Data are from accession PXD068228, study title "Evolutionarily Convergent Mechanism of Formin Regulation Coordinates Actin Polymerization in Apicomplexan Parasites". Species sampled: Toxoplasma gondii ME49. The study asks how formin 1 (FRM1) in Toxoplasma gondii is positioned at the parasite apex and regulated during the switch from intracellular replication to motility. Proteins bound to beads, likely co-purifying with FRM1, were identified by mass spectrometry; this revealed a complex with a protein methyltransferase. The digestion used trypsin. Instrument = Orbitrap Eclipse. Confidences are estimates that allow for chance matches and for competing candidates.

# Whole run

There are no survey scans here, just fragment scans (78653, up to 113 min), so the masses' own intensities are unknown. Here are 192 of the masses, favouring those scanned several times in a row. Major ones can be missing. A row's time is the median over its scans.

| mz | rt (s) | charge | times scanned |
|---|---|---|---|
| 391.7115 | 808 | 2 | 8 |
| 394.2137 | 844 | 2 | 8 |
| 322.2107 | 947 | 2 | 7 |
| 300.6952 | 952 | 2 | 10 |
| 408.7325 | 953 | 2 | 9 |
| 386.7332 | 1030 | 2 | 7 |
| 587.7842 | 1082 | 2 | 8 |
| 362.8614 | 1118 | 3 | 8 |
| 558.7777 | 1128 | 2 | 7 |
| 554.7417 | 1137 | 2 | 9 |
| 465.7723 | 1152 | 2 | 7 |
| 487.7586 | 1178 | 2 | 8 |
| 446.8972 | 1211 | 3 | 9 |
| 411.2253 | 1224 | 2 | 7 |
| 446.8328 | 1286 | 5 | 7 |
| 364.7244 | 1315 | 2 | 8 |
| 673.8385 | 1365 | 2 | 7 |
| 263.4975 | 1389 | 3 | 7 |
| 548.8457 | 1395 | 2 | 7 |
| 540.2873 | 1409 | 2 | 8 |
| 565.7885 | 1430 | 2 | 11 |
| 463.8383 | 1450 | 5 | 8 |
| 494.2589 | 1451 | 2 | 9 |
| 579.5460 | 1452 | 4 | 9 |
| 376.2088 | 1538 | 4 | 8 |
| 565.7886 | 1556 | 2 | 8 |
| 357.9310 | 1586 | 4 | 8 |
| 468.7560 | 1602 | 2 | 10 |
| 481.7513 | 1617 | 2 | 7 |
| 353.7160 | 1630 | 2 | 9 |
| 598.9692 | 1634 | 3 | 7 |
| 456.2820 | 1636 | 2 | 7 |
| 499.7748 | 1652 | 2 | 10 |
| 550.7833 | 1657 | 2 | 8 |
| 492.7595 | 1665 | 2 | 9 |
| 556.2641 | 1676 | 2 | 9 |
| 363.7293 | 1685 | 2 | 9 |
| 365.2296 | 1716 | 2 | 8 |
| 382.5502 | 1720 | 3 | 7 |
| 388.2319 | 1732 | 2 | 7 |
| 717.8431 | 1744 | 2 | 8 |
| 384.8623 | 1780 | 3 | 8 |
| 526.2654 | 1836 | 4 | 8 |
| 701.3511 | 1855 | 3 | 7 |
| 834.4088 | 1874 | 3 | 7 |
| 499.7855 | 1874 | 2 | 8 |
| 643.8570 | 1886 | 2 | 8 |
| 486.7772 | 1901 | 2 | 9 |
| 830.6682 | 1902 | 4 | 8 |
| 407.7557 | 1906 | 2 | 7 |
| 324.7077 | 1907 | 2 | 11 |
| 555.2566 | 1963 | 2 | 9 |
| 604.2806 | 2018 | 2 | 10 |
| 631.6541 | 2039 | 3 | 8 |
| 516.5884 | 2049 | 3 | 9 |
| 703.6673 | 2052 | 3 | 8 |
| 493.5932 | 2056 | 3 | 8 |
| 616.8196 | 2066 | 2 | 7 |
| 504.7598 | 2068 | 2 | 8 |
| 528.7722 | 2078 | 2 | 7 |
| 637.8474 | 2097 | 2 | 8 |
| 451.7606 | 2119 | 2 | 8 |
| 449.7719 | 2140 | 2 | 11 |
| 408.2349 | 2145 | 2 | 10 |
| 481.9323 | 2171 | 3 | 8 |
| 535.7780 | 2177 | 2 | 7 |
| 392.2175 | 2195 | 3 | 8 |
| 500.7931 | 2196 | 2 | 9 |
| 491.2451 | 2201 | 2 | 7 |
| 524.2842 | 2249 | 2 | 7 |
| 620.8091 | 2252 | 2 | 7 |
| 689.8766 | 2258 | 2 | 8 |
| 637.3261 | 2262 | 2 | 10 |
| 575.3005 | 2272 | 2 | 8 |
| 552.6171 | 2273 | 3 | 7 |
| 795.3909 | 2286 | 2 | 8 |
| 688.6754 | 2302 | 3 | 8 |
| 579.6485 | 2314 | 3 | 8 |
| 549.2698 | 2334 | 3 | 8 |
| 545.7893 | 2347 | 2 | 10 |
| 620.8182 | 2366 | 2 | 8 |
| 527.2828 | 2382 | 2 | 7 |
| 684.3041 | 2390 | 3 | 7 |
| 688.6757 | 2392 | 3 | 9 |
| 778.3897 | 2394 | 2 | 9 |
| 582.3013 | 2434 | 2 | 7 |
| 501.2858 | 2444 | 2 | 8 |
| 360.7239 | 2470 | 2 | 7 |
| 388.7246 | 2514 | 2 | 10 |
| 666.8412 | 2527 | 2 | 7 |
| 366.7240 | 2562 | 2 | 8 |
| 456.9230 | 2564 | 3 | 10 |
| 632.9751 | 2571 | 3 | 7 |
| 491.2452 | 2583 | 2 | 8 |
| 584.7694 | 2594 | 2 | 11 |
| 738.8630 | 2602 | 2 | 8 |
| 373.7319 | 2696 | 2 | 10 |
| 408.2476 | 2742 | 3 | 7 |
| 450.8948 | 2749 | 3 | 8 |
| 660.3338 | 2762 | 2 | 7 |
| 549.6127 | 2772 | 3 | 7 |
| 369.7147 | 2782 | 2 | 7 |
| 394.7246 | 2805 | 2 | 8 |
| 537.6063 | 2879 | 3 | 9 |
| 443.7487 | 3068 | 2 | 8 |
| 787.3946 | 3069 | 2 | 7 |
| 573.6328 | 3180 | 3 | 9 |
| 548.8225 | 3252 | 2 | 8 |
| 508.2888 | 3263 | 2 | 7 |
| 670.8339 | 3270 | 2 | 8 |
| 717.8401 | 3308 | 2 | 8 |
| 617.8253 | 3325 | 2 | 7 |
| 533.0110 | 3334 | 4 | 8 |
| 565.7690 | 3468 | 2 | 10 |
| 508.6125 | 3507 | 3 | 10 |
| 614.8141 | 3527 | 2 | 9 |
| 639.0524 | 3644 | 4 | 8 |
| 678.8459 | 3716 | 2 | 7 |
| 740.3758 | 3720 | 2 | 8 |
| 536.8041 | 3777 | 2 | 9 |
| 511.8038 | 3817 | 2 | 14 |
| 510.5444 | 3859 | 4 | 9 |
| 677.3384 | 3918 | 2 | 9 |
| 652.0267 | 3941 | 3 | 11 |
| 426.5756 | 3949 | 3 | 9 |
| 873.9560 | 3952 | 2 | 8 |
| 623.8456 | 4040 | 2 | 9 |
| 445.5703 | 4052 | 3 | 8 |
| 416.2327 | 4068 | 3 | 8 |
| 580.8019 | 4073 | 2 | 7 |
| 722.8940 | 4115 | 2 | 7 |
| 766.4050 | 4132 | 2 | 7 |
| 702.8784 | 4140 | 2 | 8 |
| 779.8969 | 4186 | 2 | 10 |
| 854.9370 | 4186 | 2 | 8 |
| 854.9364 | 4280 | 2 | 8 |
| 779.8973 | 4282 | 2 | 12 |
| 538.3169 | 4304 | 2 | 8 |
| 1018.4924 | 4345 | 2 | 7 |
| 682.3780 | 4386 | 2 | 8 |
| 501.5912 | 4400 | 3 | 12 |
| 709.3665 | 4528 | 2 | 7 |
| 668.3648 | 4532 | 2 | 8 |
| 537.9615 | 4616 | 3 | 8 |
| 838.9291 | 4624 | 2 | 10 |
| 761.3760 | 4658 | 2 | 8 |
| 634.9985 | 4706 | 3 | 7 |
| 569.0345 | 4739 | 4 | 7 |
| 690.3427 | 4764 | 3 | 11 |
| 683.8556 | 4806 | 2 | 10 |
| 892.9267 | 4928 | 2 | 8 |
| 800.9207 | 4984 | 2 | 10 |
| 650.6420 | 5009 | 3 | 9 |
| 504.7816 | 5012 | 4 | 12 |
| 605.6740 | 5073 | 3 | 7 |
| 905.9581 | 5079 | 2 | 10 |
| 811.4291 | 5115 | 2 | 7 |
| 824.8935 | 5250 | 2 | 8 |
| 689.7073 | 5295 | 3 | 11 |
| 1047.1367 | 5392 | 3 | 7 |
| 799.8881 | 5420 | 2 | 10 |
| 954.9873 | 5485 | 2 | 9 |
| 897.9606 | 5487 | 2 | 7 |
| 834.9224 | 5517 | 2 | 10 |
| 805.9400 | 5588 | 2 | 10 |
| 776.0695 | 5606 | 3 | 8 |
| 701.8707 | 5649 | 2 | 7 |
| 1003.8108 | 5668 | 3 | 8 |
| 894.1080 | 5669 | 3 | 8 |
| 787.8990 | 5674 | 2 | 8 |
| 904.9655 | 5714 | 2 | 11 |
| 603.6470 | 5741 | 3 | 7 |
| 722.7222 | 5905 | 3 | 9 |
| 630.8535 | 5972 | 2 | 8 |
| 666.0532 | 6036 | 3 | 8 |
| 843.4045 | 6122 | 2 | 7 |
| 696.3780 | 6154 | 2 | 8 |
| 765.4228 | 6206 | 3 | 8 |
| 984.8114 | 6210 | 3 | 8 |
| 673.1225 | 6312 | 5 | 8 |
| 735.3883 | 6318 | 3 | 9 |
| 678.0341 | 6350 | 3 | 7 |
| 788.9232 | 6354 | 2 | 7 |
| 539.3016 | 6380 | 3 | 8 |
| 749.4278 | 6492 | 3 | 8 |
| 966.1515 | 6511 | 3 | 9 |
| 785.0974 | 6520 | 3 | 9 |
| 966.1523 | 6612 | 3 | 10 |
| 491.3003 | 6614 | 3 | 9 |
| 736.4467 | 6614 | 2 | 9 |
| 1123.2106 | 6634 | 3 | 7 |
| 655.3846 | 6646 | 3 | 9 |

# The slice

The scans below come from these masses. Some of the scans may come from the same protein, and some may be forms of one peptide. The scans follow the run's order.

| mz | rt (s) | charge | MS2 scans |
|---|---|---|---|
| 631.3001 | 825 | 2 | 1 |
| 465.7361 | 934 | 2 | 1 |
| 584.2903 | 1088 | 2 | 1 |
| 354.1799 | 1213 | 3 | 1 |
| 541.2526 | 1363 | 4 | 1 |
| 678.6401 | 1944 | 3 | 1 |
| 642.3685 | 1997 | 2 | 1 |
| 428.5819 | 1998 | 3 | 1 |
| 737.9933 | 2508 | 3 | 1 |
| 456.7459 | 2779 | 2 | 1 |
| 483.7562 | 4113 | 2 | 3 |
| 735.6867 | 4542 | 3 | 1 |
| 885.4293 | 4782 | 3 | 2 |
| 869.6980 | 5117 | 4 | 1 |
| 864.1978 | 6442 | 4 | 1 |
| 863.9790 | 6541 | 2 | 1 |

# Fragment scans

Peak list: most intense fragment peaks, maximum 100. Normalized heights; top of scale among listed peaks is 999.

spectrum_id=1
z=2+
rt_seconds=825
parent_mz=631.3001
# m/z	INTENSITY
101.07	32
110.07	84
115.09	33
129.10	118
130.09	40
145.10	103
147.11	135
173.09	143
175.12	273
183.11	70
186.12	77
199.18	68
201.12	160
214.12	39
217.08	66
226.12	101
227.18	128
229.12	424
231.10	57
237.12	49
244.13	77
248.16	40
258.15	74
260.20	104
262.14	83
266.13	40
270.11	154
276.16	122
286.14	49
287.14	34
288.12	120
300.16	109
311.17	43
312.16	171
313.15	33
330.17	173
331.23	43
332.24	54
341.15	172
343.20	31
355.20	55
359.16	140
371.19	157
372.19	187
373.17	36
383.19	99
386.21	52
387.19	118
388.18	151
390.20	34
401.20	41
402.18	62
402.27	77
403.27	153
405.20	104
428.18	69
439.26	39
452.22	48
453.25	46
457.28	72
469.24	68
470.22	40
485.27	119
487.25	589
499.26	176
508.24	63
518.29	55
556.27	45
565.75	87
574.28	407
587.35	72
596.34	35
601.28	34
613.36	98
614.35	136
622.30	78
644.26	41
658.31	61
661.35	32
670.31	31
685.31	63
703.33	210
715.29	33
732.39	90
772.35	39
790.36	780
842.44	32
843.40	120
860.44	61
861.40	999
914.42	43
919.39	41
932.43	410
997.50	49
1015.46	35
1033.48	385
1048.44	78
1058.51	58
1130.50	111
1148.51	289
First choice: IDTAASESPQDK [confident]
Labelled peaks: [(101.07, "imm Q"), (129.10, "y1-H2O+"), (130.09, "y1-NH3+"), (145.10, "int TA-CO"), (147.11, "y1+"), (173.09, "int TA"), (201.12, "a2+"), (217.08, "int DT"), (226.12, "int PQ"), (229.12, "b2+"), (244.13, "y2-H2O+"), (262.14, "y2+"), (270.11, "int DTA-H2O"), (288.12, "int DTA"), (312.16, "b3-H2O+"), (313.15, "int SPQ"), (330.17, "b3+"), (341.15, "int PQD"), (359.16, "int DTAA"), (373.17, "y3-NH3+"), (383.19, "b4-H2O+"), (390.20, "y3+"), (401.20, "b4+"), (428.18, "int SPQD"), (469.24, "y4-H2O+"), (470.22, "y4-NH3+"), (487.25, "y4+"), (508.24, "y10-H2O++"), (556.27, "y5-H2O+"), (565.75, "y11-H2O++"), (574.28, "y5+"), (622.30, "precursor-H2O++"), (670.31, "b7-H2O+"), (685.31, "y6-H2O+"), (703.33, "y6+"), (772.35, "y7-H2O+"), (790.36, "y7+"), (861.40, "y8+"), (914.42, "y9-H2O+"), (932.43, "y9+"), (1015.46, "y10-H2O+"), (1033.48, "y10+"), (1130.50, "y11-H2O+"), (1148.51, "y11+")]

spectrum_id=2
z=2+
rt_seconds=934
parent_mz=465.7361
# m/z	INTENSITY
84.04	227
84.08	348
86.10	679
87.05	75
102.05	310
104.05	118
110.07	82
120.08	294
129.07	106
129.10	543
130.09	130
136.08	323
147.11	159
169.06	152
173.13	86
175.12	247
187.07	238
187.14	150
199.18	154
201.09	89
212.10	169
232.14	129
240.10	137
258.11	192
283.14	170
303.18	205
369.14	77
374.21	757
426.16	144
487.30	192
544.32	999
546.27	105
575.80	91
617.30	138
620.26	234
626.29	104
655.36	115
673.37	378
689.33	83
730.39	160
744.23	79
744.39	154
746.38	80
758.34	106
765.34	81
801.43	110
First choice: EGAEGIAAGR [confident]
Labelled peaks: [(84.04, "imm E-H2O"), (86.10, "imm L/I"), (102.05, "a1+"), (129.07, "int GA"), (169.06, "b2-H2O+"), (175.12, "y1+"), (187.07, "b2+"), (201.09, "int AE"), (232.14, "y2+"), (240.10, "b3-H2O+"), (258.11, "b3+"), (303.18, "y3+"), (369.14, "b4-H2O+"), (374.21, "y4+"), (426.16, "b5-H2O+"), (487.30, "y5+"), (544.32, "y6+"), (655.36, "y7-H2O+"), (673.37, "y7+"), (744.39, "y8+"), (801.43, "y9+")]

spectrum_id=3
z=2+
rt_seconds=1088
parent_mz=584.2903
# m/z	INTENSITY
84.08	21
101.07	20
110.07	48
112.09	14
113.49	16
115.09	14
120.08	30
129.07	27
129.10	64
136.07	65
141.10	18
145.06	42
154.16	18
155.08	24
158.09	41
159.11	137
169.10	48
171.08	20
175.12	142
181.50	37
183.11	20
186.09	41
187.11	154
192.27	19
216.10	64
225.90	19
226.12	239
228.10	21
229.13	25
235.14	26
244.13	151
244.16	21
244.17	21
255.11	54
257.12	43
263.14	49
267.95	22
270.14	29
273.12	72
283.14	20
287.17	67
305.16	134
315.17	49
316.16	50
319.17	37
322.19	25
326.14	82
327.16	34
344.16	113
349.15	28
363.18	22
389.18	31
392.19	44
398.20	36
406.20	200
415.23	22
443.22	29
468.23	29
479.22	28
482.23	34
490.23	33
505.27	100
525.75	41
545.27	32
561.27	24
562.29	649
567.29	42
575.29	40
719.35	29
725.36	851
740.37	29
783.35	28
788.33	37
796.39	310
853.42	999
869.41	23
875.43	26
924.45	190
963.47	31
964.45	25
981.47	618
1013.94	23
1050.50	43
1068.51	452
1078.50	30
First choice: VSGAGAYGVSGSR [confident]
Labelled peaks: [(101.07, "int GA-CO"), (112.09, "imm R-NH3"), (129.07, "int GA"), (136.07, "imm Y"), (145.06, "int SG"), (158.09, "y1-NH3+"), (159.11, "a2+"), (169.10, "b2-H2O+"), (175.12, "y1+"), (186.09, "int GAG"), (187.11, "b2+"), (216.10, "int SGA"), (226.12, "b3-H2O+"), (244.13, "b3+"), (257.12, "int GAGA"), (273.12, "int SGAG"), (287.17, "a4+"), (315.17, "b4+"), (319.17, "y3+"), (349.15, "int GAYG"), (363.18, "y7++"), (389.18, "y4-NH3+"), (406.20, "y4+"), (415.23, "a6+"), (443.22, "b6+"), (482.23, "y11-H2O++"), (505.27, "y5+"), (525.75, "y12-H2O++"), (545.27, "y6-NH3+"), (562.29, "y6+"), (725.36, "y7+"), (796.39, "y8+"), (853.42, "y9+"), (924.45, "y10+"), (963.47, "y11-H2O+"), (964.45, "y11-NH3+"), (981.47, "y11+"), (1050.50, "y12-H2O+"), (1068.51, "y12+")]

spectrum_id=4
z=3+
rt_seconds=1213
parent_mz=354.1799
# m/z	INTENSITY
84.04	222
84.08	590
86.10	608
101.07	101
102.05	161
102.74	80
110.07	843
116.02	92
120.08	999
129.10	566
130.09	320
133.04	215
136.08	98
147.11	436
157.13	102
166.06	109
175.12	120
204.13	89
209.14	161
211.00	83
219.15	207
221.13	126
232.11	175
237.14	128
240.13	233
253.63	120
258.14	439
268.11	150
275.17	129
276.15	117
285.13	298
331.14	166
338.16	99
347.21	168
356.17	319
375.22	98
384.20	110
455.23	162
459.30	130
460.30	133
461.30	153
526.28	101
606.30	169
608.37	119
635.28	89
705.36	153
First choice: AFHVAC(cam)VEK [confident]
Labelled peaks: [(84.04, "imm E-H2O"), (84.08, "imm K-NH3"), (102.05, "imm E"), (110.07, "imm H"), (120.08, "imm F"), (129.10, "y1-H2O+"), (130.09, "y1-NH3+"), (133.04, "imm C(cam)"), (147.11, "y1+"), (209.14, "int HV-CO"), (237.14, "int HV"), (258.14, "y2-H2O+"), (276.15, "y2+"), (285.13, "int FH"), (331.14, "int VAC(cam)"), (338.16, "b3-H2O+"), (356.17, "b3+"), (375.22, "y3+"), (384.20, "int FHV"), (455.23, "b4+"), (526.28, "b5+"), (606.30, "y5+"), (705.36, "y6+")]

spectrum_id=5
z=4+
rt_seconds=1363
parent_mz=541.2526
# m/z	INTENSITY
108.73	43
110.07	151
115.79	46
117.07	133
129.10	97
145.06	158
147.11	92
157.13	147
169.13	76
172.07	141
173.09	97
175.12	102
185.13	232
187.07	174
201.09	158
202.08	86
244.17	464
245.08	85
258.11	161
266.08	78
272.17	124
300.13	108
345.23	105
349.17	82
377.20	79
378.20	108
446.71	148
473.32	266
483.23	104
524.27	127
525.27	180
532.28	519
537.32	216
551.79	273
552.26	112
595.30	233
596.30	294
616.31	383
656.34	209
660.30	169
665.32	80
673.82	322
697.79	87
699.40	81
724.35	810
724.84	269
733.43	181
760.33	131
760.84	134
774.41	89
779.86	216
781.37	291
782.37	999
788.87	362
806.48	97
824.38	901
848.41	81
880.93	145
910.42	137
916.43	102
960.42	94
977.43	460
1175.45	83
First choice: SGGEALAETDEGRDGEDGIRK [confident]
Labelled peaks: [(117.07, "a2+"), (129.10, "y1-H2O+"), (145.06, "b2+"), (147.11, "y1+"), (202.08, "b3+"), (258.11, "int GEA"), (473.32, "y4+"), (483.23, "y13+++"), (551.79, "y10++"), (616.31, "y11++"), (673.82, "y12++"), (724.35, "y13++"), (774.41, "y7+"), (779.86, "y14-H2O++"), (788.87, "y14++"), (824.38, "y15++"), (880.93, "y16++")]

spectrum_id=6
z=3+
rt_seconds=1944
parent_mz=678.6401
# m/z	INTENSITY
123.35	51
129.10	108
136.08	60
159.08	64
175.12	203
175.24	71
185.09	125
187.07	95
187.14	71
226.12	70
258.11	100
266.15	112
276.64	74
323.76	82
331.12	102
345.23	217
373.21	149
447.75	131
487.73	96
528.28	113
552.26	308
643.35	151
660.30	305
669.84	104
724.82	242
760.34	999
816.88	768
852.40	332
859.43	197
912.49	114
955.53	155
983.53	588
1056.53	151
Compared with scan 5, this peptide measures about 128.08 Da lighter. Moved by the same mass, divided by the ion's charge: scan 5's y11++ to 552.26 (y10++ here), y13++ to 660.30 (y12++ here), y14++ to 724.82 (y13++ here), y15++ to 760.34 (y14++ here), y16++ to 816.88 (y15++ here).
First choice: SGGEALAETDEGRDGEDGIR [probable]
Labelled peaks: [(159.08, "int GE-CO"), (175.12, "y1+"), (187.07, "int GE"), (258.11, "int GEA"), (331.12, "b4+"), (345.23, "y3+"), (487.73, "y9++"), (552.26, "y10++"), (660.30, "y12++"), (724.82, "y13++"), (760.34, "y14++"), (816.88, "y15++"), (852.40, "y16++")]

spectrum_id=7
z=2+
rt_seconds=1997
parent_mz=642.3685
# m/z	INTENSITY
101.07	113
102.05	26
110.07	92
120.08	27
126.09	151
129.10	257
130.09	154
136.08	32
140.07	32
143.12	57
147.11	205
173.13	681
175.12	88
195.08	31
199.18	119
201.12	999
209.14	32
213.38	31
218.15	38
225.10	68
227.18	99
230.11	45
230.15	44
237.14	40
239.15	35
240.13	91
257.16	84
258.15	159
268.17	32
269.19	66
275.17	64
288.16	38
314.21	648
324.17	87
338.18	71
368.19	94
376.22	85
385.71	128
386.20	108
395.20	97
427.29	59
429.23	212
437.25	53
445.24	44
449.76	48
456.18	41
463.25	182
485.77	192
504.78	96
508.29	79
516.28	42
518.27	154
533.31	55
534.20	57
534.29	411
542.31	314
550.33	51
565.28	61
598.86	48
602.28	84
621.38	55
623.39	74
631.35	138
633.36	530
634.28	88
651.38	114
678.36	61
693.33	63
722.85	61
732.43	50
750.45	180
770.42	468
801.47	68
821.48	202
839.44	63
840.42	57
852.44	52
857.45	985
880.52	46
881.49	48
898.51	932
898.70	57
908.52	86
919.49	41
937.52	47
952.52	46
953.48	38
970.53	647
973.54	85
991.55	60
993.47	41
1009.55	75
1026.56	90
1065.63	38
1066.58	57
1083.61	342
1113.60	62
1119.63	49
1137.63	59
First choice: SLLLSHVASTQK [confident]
Labelled peaks: [(101.07, "imm Q"), (110.07, "imm H"), (129.10, "y1-H2O+"), (130.09, "y1-NH3+"), (147.11, "y1+"), (173.13, "a2+"), (199.18, "int LL-CO"), (201.12, "b2+"), (209.14, "int HV-CO"), (225.10, "int SH"), (227.18, "int LL"), (230.11, "int TQ"), (237.14, "int HV"), (257.16, "y2-H2O+"), (258.15, "y2-NH3+"), (275.17, "y2+"), (314.21, "b3+"), (324.17, "int SHV"), (338.18, "int LSH"), (376.22, "y3+"), (385.71, "y7++"), (395.20, "int SHVA"), (427.29, "b4+"), (429.23, "y8++"), (437.25, "int LSHV"), (445.24, "y4-H2O+"), (463.25, "y4+"), (485.77, "y9++"), (516.28, "y5-H2O+"), (533.31, "y10-H2O++"), (534.29, "y5+"), (542.31, "y10++"), (623.39, "a6+"), (633.36, "y6+"), (651.38, "b6+"), (750.45, "b7+"), (770.42, "y7+"), (821.48, "b8+"), (839.44, "y8-H2O+"), (840.42, "y8-NH3+"), (857.45, "y8+"), (880.52, "a9+"), (908.52, "b9+"), (952.52, "y9-H2O+"), (970.53, "y9+"), (1066.58, "y10-NH3+"), (1083.61, "y10+"), (1137.63, "b11+")]

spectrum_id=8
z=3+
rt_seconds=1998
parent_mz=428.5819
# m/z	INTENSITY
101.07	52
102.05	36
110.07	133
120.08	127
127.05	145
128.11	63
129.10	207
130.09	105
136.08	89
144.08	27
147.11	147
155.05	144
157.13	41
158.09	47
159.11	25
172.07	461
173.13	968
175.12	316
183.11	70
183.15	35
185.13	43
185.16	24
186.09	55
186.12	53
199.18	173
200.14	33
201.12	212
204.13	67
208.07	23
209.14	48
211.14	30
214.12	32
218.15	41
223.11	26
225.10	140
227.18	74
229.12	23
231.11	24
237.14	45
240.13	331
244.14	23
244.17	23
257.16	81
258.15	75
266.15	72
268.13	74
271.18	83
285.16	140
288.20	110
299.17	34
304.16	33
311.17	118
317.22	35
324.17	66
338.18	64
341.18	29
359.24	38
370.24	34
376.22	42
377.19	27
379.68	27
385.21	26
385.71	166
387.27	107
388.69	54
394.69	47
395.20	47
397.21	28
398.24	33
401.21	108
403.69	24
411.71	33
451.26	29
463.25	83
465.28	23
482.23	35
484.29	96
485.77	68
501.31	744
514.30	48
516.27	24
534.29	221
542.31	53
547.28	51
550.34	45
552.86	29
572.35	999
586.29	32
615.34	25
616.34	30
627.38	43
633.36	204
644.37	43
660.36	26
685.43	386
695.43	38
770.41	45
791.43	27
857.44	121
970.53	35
The same neutral mass as scan 7, at another charge and at about the same time. The peaks in common include scan 7's y5+, y6+, y7+, y7++, y8+, y9+, y9++ and y10++.
First choice: SLLLSHVASTQK [confident]
Labelled peaks: [(101.07, "imm Q"), (110.07, "imm H"), (129.10, "y1-H2O+"), (130.09, "y1-NH3+"), (147.11, "y1+"), (173.13, "a2+"), (183.11, "b2-H2O+"), (201.12, "b2+"), (257.16, "y2-H2O+"), (258.15, "y2-NH3+"), (324.17, "int SHV"), (338.18, "int LSH"), (376.22, "y3+"), (385.71, "y7++"), (395.20, "int SHVA"), (451.26, "int LLSH"), (463.25, "y4+"), (485.77, "y9++"), (516.27, "y5-H2O+"), (534.29, "y5+"), (542.31, "y10++"), (633.36, "y6+"), (770.41, "y7+"), (857.44, "y8+"), (970.53, "y9+")]

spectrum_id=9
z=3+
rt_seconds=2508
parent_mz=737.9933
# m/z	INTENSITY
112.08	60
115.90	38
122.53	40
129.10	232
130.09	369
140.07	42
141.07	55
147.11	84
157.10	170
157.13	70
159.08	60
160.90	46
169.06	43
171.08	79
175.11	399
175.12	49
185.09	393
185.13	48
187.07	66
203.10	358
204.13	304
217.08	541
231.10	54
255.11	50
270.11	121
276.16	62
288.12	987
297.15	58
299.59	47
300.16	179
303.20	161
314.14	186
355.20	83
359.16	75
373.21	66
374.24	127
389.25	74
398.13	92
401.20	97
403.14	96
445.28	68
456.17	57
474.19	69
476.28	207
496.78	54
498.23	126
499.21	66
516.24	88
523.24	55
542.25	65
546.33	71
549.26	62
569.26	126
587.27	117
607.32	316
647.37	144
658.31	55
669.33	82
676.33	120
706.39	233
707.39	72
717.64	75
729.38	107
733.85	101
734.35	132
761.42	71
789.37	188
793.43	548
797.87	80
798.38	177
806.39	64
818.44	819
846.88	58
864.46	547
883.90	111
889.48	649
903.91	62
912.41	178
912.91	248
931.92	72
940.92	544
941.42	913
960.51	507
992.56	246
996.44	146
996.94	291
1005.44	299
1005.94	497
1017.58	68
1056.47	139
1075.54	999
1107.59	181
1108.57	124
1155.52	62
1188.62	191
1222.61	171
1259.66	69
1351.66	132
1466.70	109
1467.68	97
First choice: TTEGGGDQDEDDKASVMSLTR [confident]
Labelled peaks: [(175.11, "a2+"), (175.12, "y1+"), (185.09, "b2-H2O+"), (203.10, "b2+"), (276.16, "y2+"), (314.14, "b3-H2O+"), (359.16, "int DDK"), (389.25, "y3+"), (476.28, "y4+"), (496.78, "y9++"), (607.32, "y5+"), (676.33, "y12++"), (706.39, "y6+"), (733.85, "y13++"), (734.35, "y13++ isotope"), (789.37, "y14-NH3++"), (793.43, "y7+"), (797.87, "y14++"), (846.88, "y15-NH3++"), (864.46, "y8+"), (883.90, "y16++"), (912.41, "y17++"), (912.91, "y17++ isotope"), (940.92, "y18++"), (941.42, "y18++ isotope"), (992.56, "y9+"), (996.44, "y19-H2O++"), (996.94, "y19-H2O++ isotope"), (1005.44, "y19++"), (1005.94, "y19++ isotope"), (1107.59, "y10+"), (1222.61, "y11+"), (1351.66, "y12+")]
Likely co-fragmented peptide: TDALDAAGNTTAAVGK (2+, m/z 738.37): y1+ 147.11, y2+ 204.13, b2+ 217.08, b3+ 288.12, y3+ 303.20, y4+ 374.24, b4+ 401.20, y5+ 445.28, b5+ 516.24, y6+ 546.33, y7+ 647.37, b7+ 658.31, y8+ 761.42, y9+ 818.44, y10+ 889.48, y11+ 960.51, y12+ 1075.54, y13+ 1188.62, y14+ 1259.66

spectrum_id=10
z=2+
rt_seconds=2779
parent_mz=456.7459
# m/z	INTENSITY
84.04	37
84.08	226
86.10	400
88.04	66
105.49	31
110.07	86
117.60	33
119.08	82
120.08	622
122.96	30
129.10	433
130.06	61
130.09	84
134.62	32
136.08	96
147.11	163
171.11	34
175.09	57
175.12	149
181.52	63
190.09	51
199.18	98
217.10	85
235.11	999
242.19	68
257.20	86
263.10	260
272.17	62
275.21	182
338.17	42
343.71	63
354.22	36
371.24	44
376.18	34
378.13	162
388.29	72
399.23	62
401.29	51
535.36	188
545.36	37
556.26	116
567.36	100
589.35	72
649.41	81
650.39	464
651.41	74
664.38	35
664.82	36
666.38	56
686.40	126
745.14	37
First choice: DFDFIKK [confident]
Labelled peaks: [(84.08, "imm K-NH3"), (86.10, "imm L/I"), (88.04, "a1+"), (120.08, "imm F"), (129.10, "y1-H2O+"), (130.09, "y1-NH3+"), (147.11, "y1+"), (235.11, "a2+"), (242.19, "int IK"), (257.20, "y2-H2O+"), (263.10, "b2+"), (275.21, "y2+"), (378.13, "b3+"), (388.29, "y3+"), (399.23, "y6++"), (535.36, "y4+"), (650.39, "y5+")]

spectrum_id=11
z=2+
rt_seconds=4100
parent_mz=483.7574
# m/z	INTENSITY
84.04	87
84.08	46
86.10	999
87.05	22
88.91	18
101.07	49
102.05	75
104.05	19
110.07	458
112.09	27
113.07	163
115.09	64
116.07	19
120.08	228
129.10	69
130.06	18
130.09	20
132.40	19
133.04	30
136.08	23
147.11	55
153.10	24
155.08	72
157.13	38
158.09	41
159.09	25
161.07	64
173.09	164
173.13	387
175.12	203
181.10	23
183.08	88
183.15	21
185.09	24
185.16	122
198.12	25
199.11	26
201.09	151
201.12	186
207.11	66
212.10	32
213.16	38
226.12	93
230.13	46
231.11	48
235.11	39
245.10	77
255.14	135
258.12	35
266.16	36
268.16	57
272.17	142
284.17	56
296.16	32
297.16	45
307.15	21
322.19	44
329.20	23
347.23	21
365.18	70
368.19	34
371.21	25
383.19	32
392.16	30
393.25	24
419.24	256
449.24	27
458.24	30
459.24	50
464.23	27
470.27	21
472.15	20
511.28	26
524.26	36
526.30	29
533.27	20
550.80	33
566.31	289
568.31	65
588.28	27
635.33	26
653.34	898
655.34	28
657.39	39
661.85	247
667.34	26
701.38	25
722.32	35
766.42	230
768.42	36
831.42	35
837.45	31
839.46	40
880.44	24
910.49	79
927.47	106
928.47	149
First choice: EAISFFPR [confident]
Labelled peaks: [(84.04, "imm E-H2O"), (86.10, "imm L/I"), (102.05, "a1+"), (112.09, "imm R-NH3"), (120.08, "imm F"), (158.09, "y1-NH3+"), (173.09, "a2+"), (173.13, "int IS-CO"), (175.12, "y1+"), (183.08, "b2-H2O+"), (201.09, "b2+"), (201.12, "int IS"), (255.14, "y2-NH3+"), (272.17, "y2+"), (296.16, "b3-H2O+"), (383.19, "b4-H2O+"), (419.24, "y3+"), (566.31, "y4+"), (635.33, "y5-H2O+"), (653.34, "y5+"), (766.42, "y6+"), (837.45, "y7+")]

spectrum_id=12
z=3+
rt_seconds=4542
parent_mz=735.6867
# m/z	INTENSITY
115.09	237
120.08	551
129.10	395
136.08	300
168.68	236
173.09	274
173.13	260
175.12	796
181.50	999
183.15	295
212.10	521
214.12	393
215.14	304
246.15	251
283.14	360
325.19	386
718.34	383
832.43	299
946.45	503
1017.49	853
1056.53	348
First choice: AAAVSAASVC(cam)AGTAADLDDELAR [probable]
Labelled peaks: [(115.09, "a2+"), (175.12, "y1+"), (214.12, "b3+"), (246.15, "y2+"), (718.34, "y6+"), (946.45, "y8+"), (1017.49, "y9+")]

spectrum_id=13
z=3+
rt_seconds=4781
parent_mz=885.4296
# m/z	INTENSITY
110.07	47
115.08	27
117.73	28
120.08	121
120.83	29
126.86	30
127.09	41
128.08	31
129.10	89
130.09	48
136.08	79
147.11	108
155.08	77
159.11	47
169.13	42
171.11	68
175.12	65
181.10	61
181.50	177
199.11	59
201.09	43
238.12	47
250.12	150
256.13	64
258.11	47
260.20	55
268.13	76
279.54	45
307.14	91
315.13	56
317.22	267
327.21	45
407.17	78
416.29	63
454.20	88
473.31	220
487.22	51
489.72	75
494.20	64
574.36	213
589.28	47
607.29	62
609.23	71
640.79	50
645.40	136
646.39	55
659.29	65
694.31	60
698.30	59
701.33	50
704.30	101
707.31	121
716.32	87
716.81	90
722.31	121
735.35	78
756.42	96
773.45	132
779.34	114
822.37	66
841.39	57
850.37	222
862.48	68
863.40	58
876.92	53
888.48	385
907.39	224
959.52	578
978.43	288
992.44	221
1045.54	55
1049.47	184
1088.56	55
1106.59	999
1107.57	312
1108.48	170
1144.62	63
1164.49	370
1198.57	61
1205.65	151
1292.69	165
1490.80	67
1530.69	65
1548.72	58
First choice: DPGHDSLGAGAEGPTSVFADQATGVGLK [confident]
Labelled peaks: [(110.07, "imm H"), (120.08, "imm F"), (127.09, "int PG-CO"), (129.10, "y1-H2O+"), (130.09, "y1-NH3+"), (147.11, "y1+"), (155.08, "int PG"), (159.11, "y3++"), (171.11, "int LG"), (181.10, "int PT-H2O"), (199.11, "int PT"), (201.09, "int AE"), (238.12, "int GPT-H2O"), (256.13, "int GPT"), (258.11, "int GAE"), (260.20, "y2+"), (315.13, "int ADQ"), (317.22, "y3+"), (407.17, "b4+"), (416.29, "y4+"), (454.20, "b10++"), (473.31, "y5+"), (489.72, "b11++"), (494.20, "int PGHDS"), (574.36, "y6+"), (607.29, "int PGHDSL"), (609.23, "b6+"), (645.40, "y7+"), (694.31, "a7+"), (704.30, "b7-H2O+"), (716.32, "b16-H2O++"), (716.81, "b16-H2O++ isotope"), (722.31, "b7+"), (756.42, "y8-NH3+"), (773.45, "y8+"), (779.34, "b8+"), (822.37, "a9+"), (850.37, "b9+"), (888.48, "y9+"), (907.39, "b10+"), (959.52, "y10+"), (978.43, "b11+"), (1088.56, "y11-H2O+"), (1106.59, "y11+"), (1164.49, "b13+"), (1205.65, "y12+"), (1292.69, "y13+"), (1490.80, "y15+"), (1530.69, "b17-H2O+"), (1548.72, "b17+")]

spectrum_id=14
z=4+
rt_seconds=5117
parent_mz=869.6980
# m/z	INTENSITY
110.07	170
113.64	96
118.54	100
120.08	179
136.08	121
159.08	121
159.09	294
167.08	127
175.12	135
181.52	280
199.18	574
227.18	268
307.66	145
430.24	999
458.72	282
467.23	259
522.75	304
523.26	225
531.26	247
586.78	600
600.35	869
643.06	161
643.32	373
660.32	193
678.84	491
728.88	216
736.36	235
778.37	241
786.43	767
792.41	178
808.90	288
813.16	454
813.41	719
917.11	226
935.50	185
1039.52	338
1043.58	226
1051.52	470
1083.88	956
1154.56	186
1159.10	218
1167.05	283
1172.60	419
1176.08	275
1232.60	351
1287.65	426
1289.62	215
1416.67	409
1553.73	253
First choice: LLPPQAEHQQQQLAVQLHEDEGSLWGLPASR [probable]
Labelled peaks: [(110.07, "imm H"), (159.08, "int AS"), (159.09, "imm W"), (175.12, "y1+"), (199.18, "a2+"), (227.18, "b2+"), (430.24, "y4+"), (600.35, "y6+"), (786.43, "y7+"), (813.16, "y29++++"), (813.41, "y29++++ isotope"), (1039.52, "y19++"), (1043.58, "y10+"), (1051.52, "y28+++"), (1083.88, "y29+++"), (1159.10, "y21-NH3++"), (1172.60, "y11+"), (1287.65, "y12+"), (1416.67, "y13+"), (1553.73, "y14+")]

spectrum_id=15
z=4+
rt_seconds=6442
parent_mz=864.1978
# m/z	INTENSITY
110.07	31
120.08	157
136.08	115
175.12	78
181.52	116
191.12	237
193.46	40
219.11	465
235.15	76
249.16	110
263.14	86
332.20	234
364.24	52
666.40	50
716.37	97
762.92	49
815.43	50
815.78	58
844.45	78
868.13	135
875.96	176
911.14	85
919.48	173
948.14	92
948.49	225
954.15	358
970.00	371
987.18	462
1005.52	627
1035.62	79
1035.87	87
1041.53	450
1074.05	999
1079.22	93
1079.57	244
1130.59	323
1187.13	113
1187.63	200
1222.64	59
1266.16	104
First choice: AFIYVEEASALLHATSPEVC(cam)LVC(cam)ARPPTVPR [confident]
Labelled peaks: [(110.07, "imm H"), (120.08, "imm F"), (136.08, "imm Y"), (175.12, "y1+"), (191.12, "a2+"), (219.11, "b2+"), (235.15, "int YV-CO"), (263.14, "int YV"), (332.20, "b3+"), (364.24, "int LLH"), (666.40, "y6+"), (716.37, "y19+++"), (815.43, "y22+++"), (844.45, "y23+++"), (868.13, "y24+++"), (875.96, "y15++"), (911.14, "y25+++"), (919.48, "y16++"), (954.15, "y26+++"), (970.00, "y17++"), (987.18, "y27+++"), (1005.52, "y18++"), (1041.53, "y28+++"), (1074.05, "y19++"), (1079.22, "y29+++"), (1079.57, "y29+++ isotope"), (1130.59, "y20++"), (1187.13, "y21++"), (1187.63, "y21++ isotope"), (1222.64, "y22++"), (1266.16, "y23++")]

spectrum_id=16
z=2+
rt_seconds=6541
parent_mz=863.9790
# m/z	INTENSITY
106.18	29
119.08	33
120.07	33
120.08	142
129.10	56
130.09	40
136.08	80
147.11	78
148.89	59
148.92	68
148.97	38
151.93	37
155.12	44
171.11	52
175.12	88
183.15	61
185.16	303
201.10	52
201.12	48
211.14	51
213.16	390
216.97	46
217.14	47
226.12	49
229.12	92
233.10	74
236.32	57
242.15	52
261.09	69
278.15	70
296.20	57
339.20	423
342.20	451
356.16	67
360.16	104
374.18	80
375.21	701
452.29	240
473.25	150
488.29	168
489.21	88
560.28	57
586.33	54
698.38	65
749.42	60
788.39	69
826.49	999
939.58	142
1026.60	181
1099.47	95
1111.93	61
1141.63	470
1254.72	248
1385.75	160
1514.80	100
First choice: LVEMLDSLPLQIPMK [confident]
Labelled peaks: [(129.10, "y1-H2O+"), (130.09, "y1-NH3+"), (147.11, "y1+"), (183.15, "int LP-CO"), (185.16, "a2+"), (201.12, "int SL"), (211.14, "int LP"), (213.16, "b2+"), (229.12, "int VE"), (233.10, "int EM-CO"), (242.15, "int LQ"), (261.09, "int EM"), (278.15, "y2+"), (339.20, "int PLQ"), (342.20, "b3+"), (356.16, "int EML-H2O"), (360.16, "int VEM"), (374.18, "int EML"), (375.21, "y3+"), (452.29, "int LPLQ"), (473.25, "b4+"), (488.29, "y4+"), (489.21, "int EMLD"), (586.33, "b5+"), (788.39, "b7+"), (826.49, "y7+"), (939.58, "y8+"), (1026.60, "y9+"), (1141.63, "y10+"), (1254.72, "y11+"), (1385.75, "y12+"), (1514.80, "y13+")]

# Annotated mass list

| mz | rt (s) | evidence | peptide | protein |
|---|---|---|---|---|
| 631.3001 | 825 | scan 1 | IDTAASESPQDK | PLU-1 family protein (A0A7J6KE32) |
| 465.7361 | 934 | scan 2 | EGAEGIAAGR | PLU-1 family protein (A0A7J6KE32) |
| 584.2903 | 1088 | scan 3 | VSGAGAYGVSGSR | PLU-1 family protein (A0A7J6KE32) |
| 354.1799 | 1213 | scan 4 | AFHVAC(cam)VEK | PLU-1 family protein (A0A7J6KE32) |
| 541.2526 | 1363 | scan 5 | SGGEALAETDEGRDGEDGIRK | PLU-1 family protein (A0A7J6KE32) |
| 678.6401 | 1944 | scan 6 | SGGEALAETDEGRDGEDGIR | PLU-1 family protein (A0A7J6KE32) |
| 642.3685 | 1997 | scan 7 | SLLLSHVASTQK | PLU-1 family protein (A0A7J6KE32) |
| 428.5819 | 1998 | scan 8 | SLLLSHVASTQK | PLU-1 family protein (A0A7J6KE32) |
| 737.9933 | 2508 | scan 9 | TTEGGGDQDEDDKASVMSLTR | PLU-1 family protein (A0A7J6KE32) |
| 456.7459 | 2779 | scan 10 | DFDFIKK | PLU-1 family protein (A0A7J6KE32) |
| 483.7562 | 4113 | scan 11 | EAISFFPR | PLU-1 family protein (A0A7J6KE32) |
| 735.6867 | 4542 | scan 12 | AAAVSAASVC(cam)AGTAADLDDELAR | PLU-1 family protein (A0A7J6KE32) |
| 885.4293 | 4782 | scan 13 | DPGHDSLGAGAEGPTSVFADQATGVGLK | PLU-1 family protein (A0A7J6KE32) |
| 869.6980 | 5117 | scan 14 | LLPPQAEHQQQQLAVQLHEDEGSLWGLPASR | PLU-1 family protein (A0A7J6KE32) |
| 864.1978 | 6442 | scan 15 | AFIYVEEASALLHATSPEVC(cam)LVC(cam)ARPPTVPR | PLU-1 family protein (A0A7J6KE32) |
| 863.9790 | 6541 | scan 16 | LVEMLDSLPLQIPMK | PLU-1 family protein (A0A7J6KE32) |

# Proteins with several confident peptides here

- Scans 1, 2, 3, 4, 5, 6, 7, 8, 9, 10, 11, 12, 13, 14, 15 and 16: 15 peptides of PLU-1 family protein (TGRH88_004610, A0A7J6KE32). These scans cover residues 5213-5219, 5225-5255, 5266-5286, 5381-5416, 5435-5442, 5470-5481, 5662-5686, 5703-5766, 5777-5785 and 5795-5822 of its 8088 residues.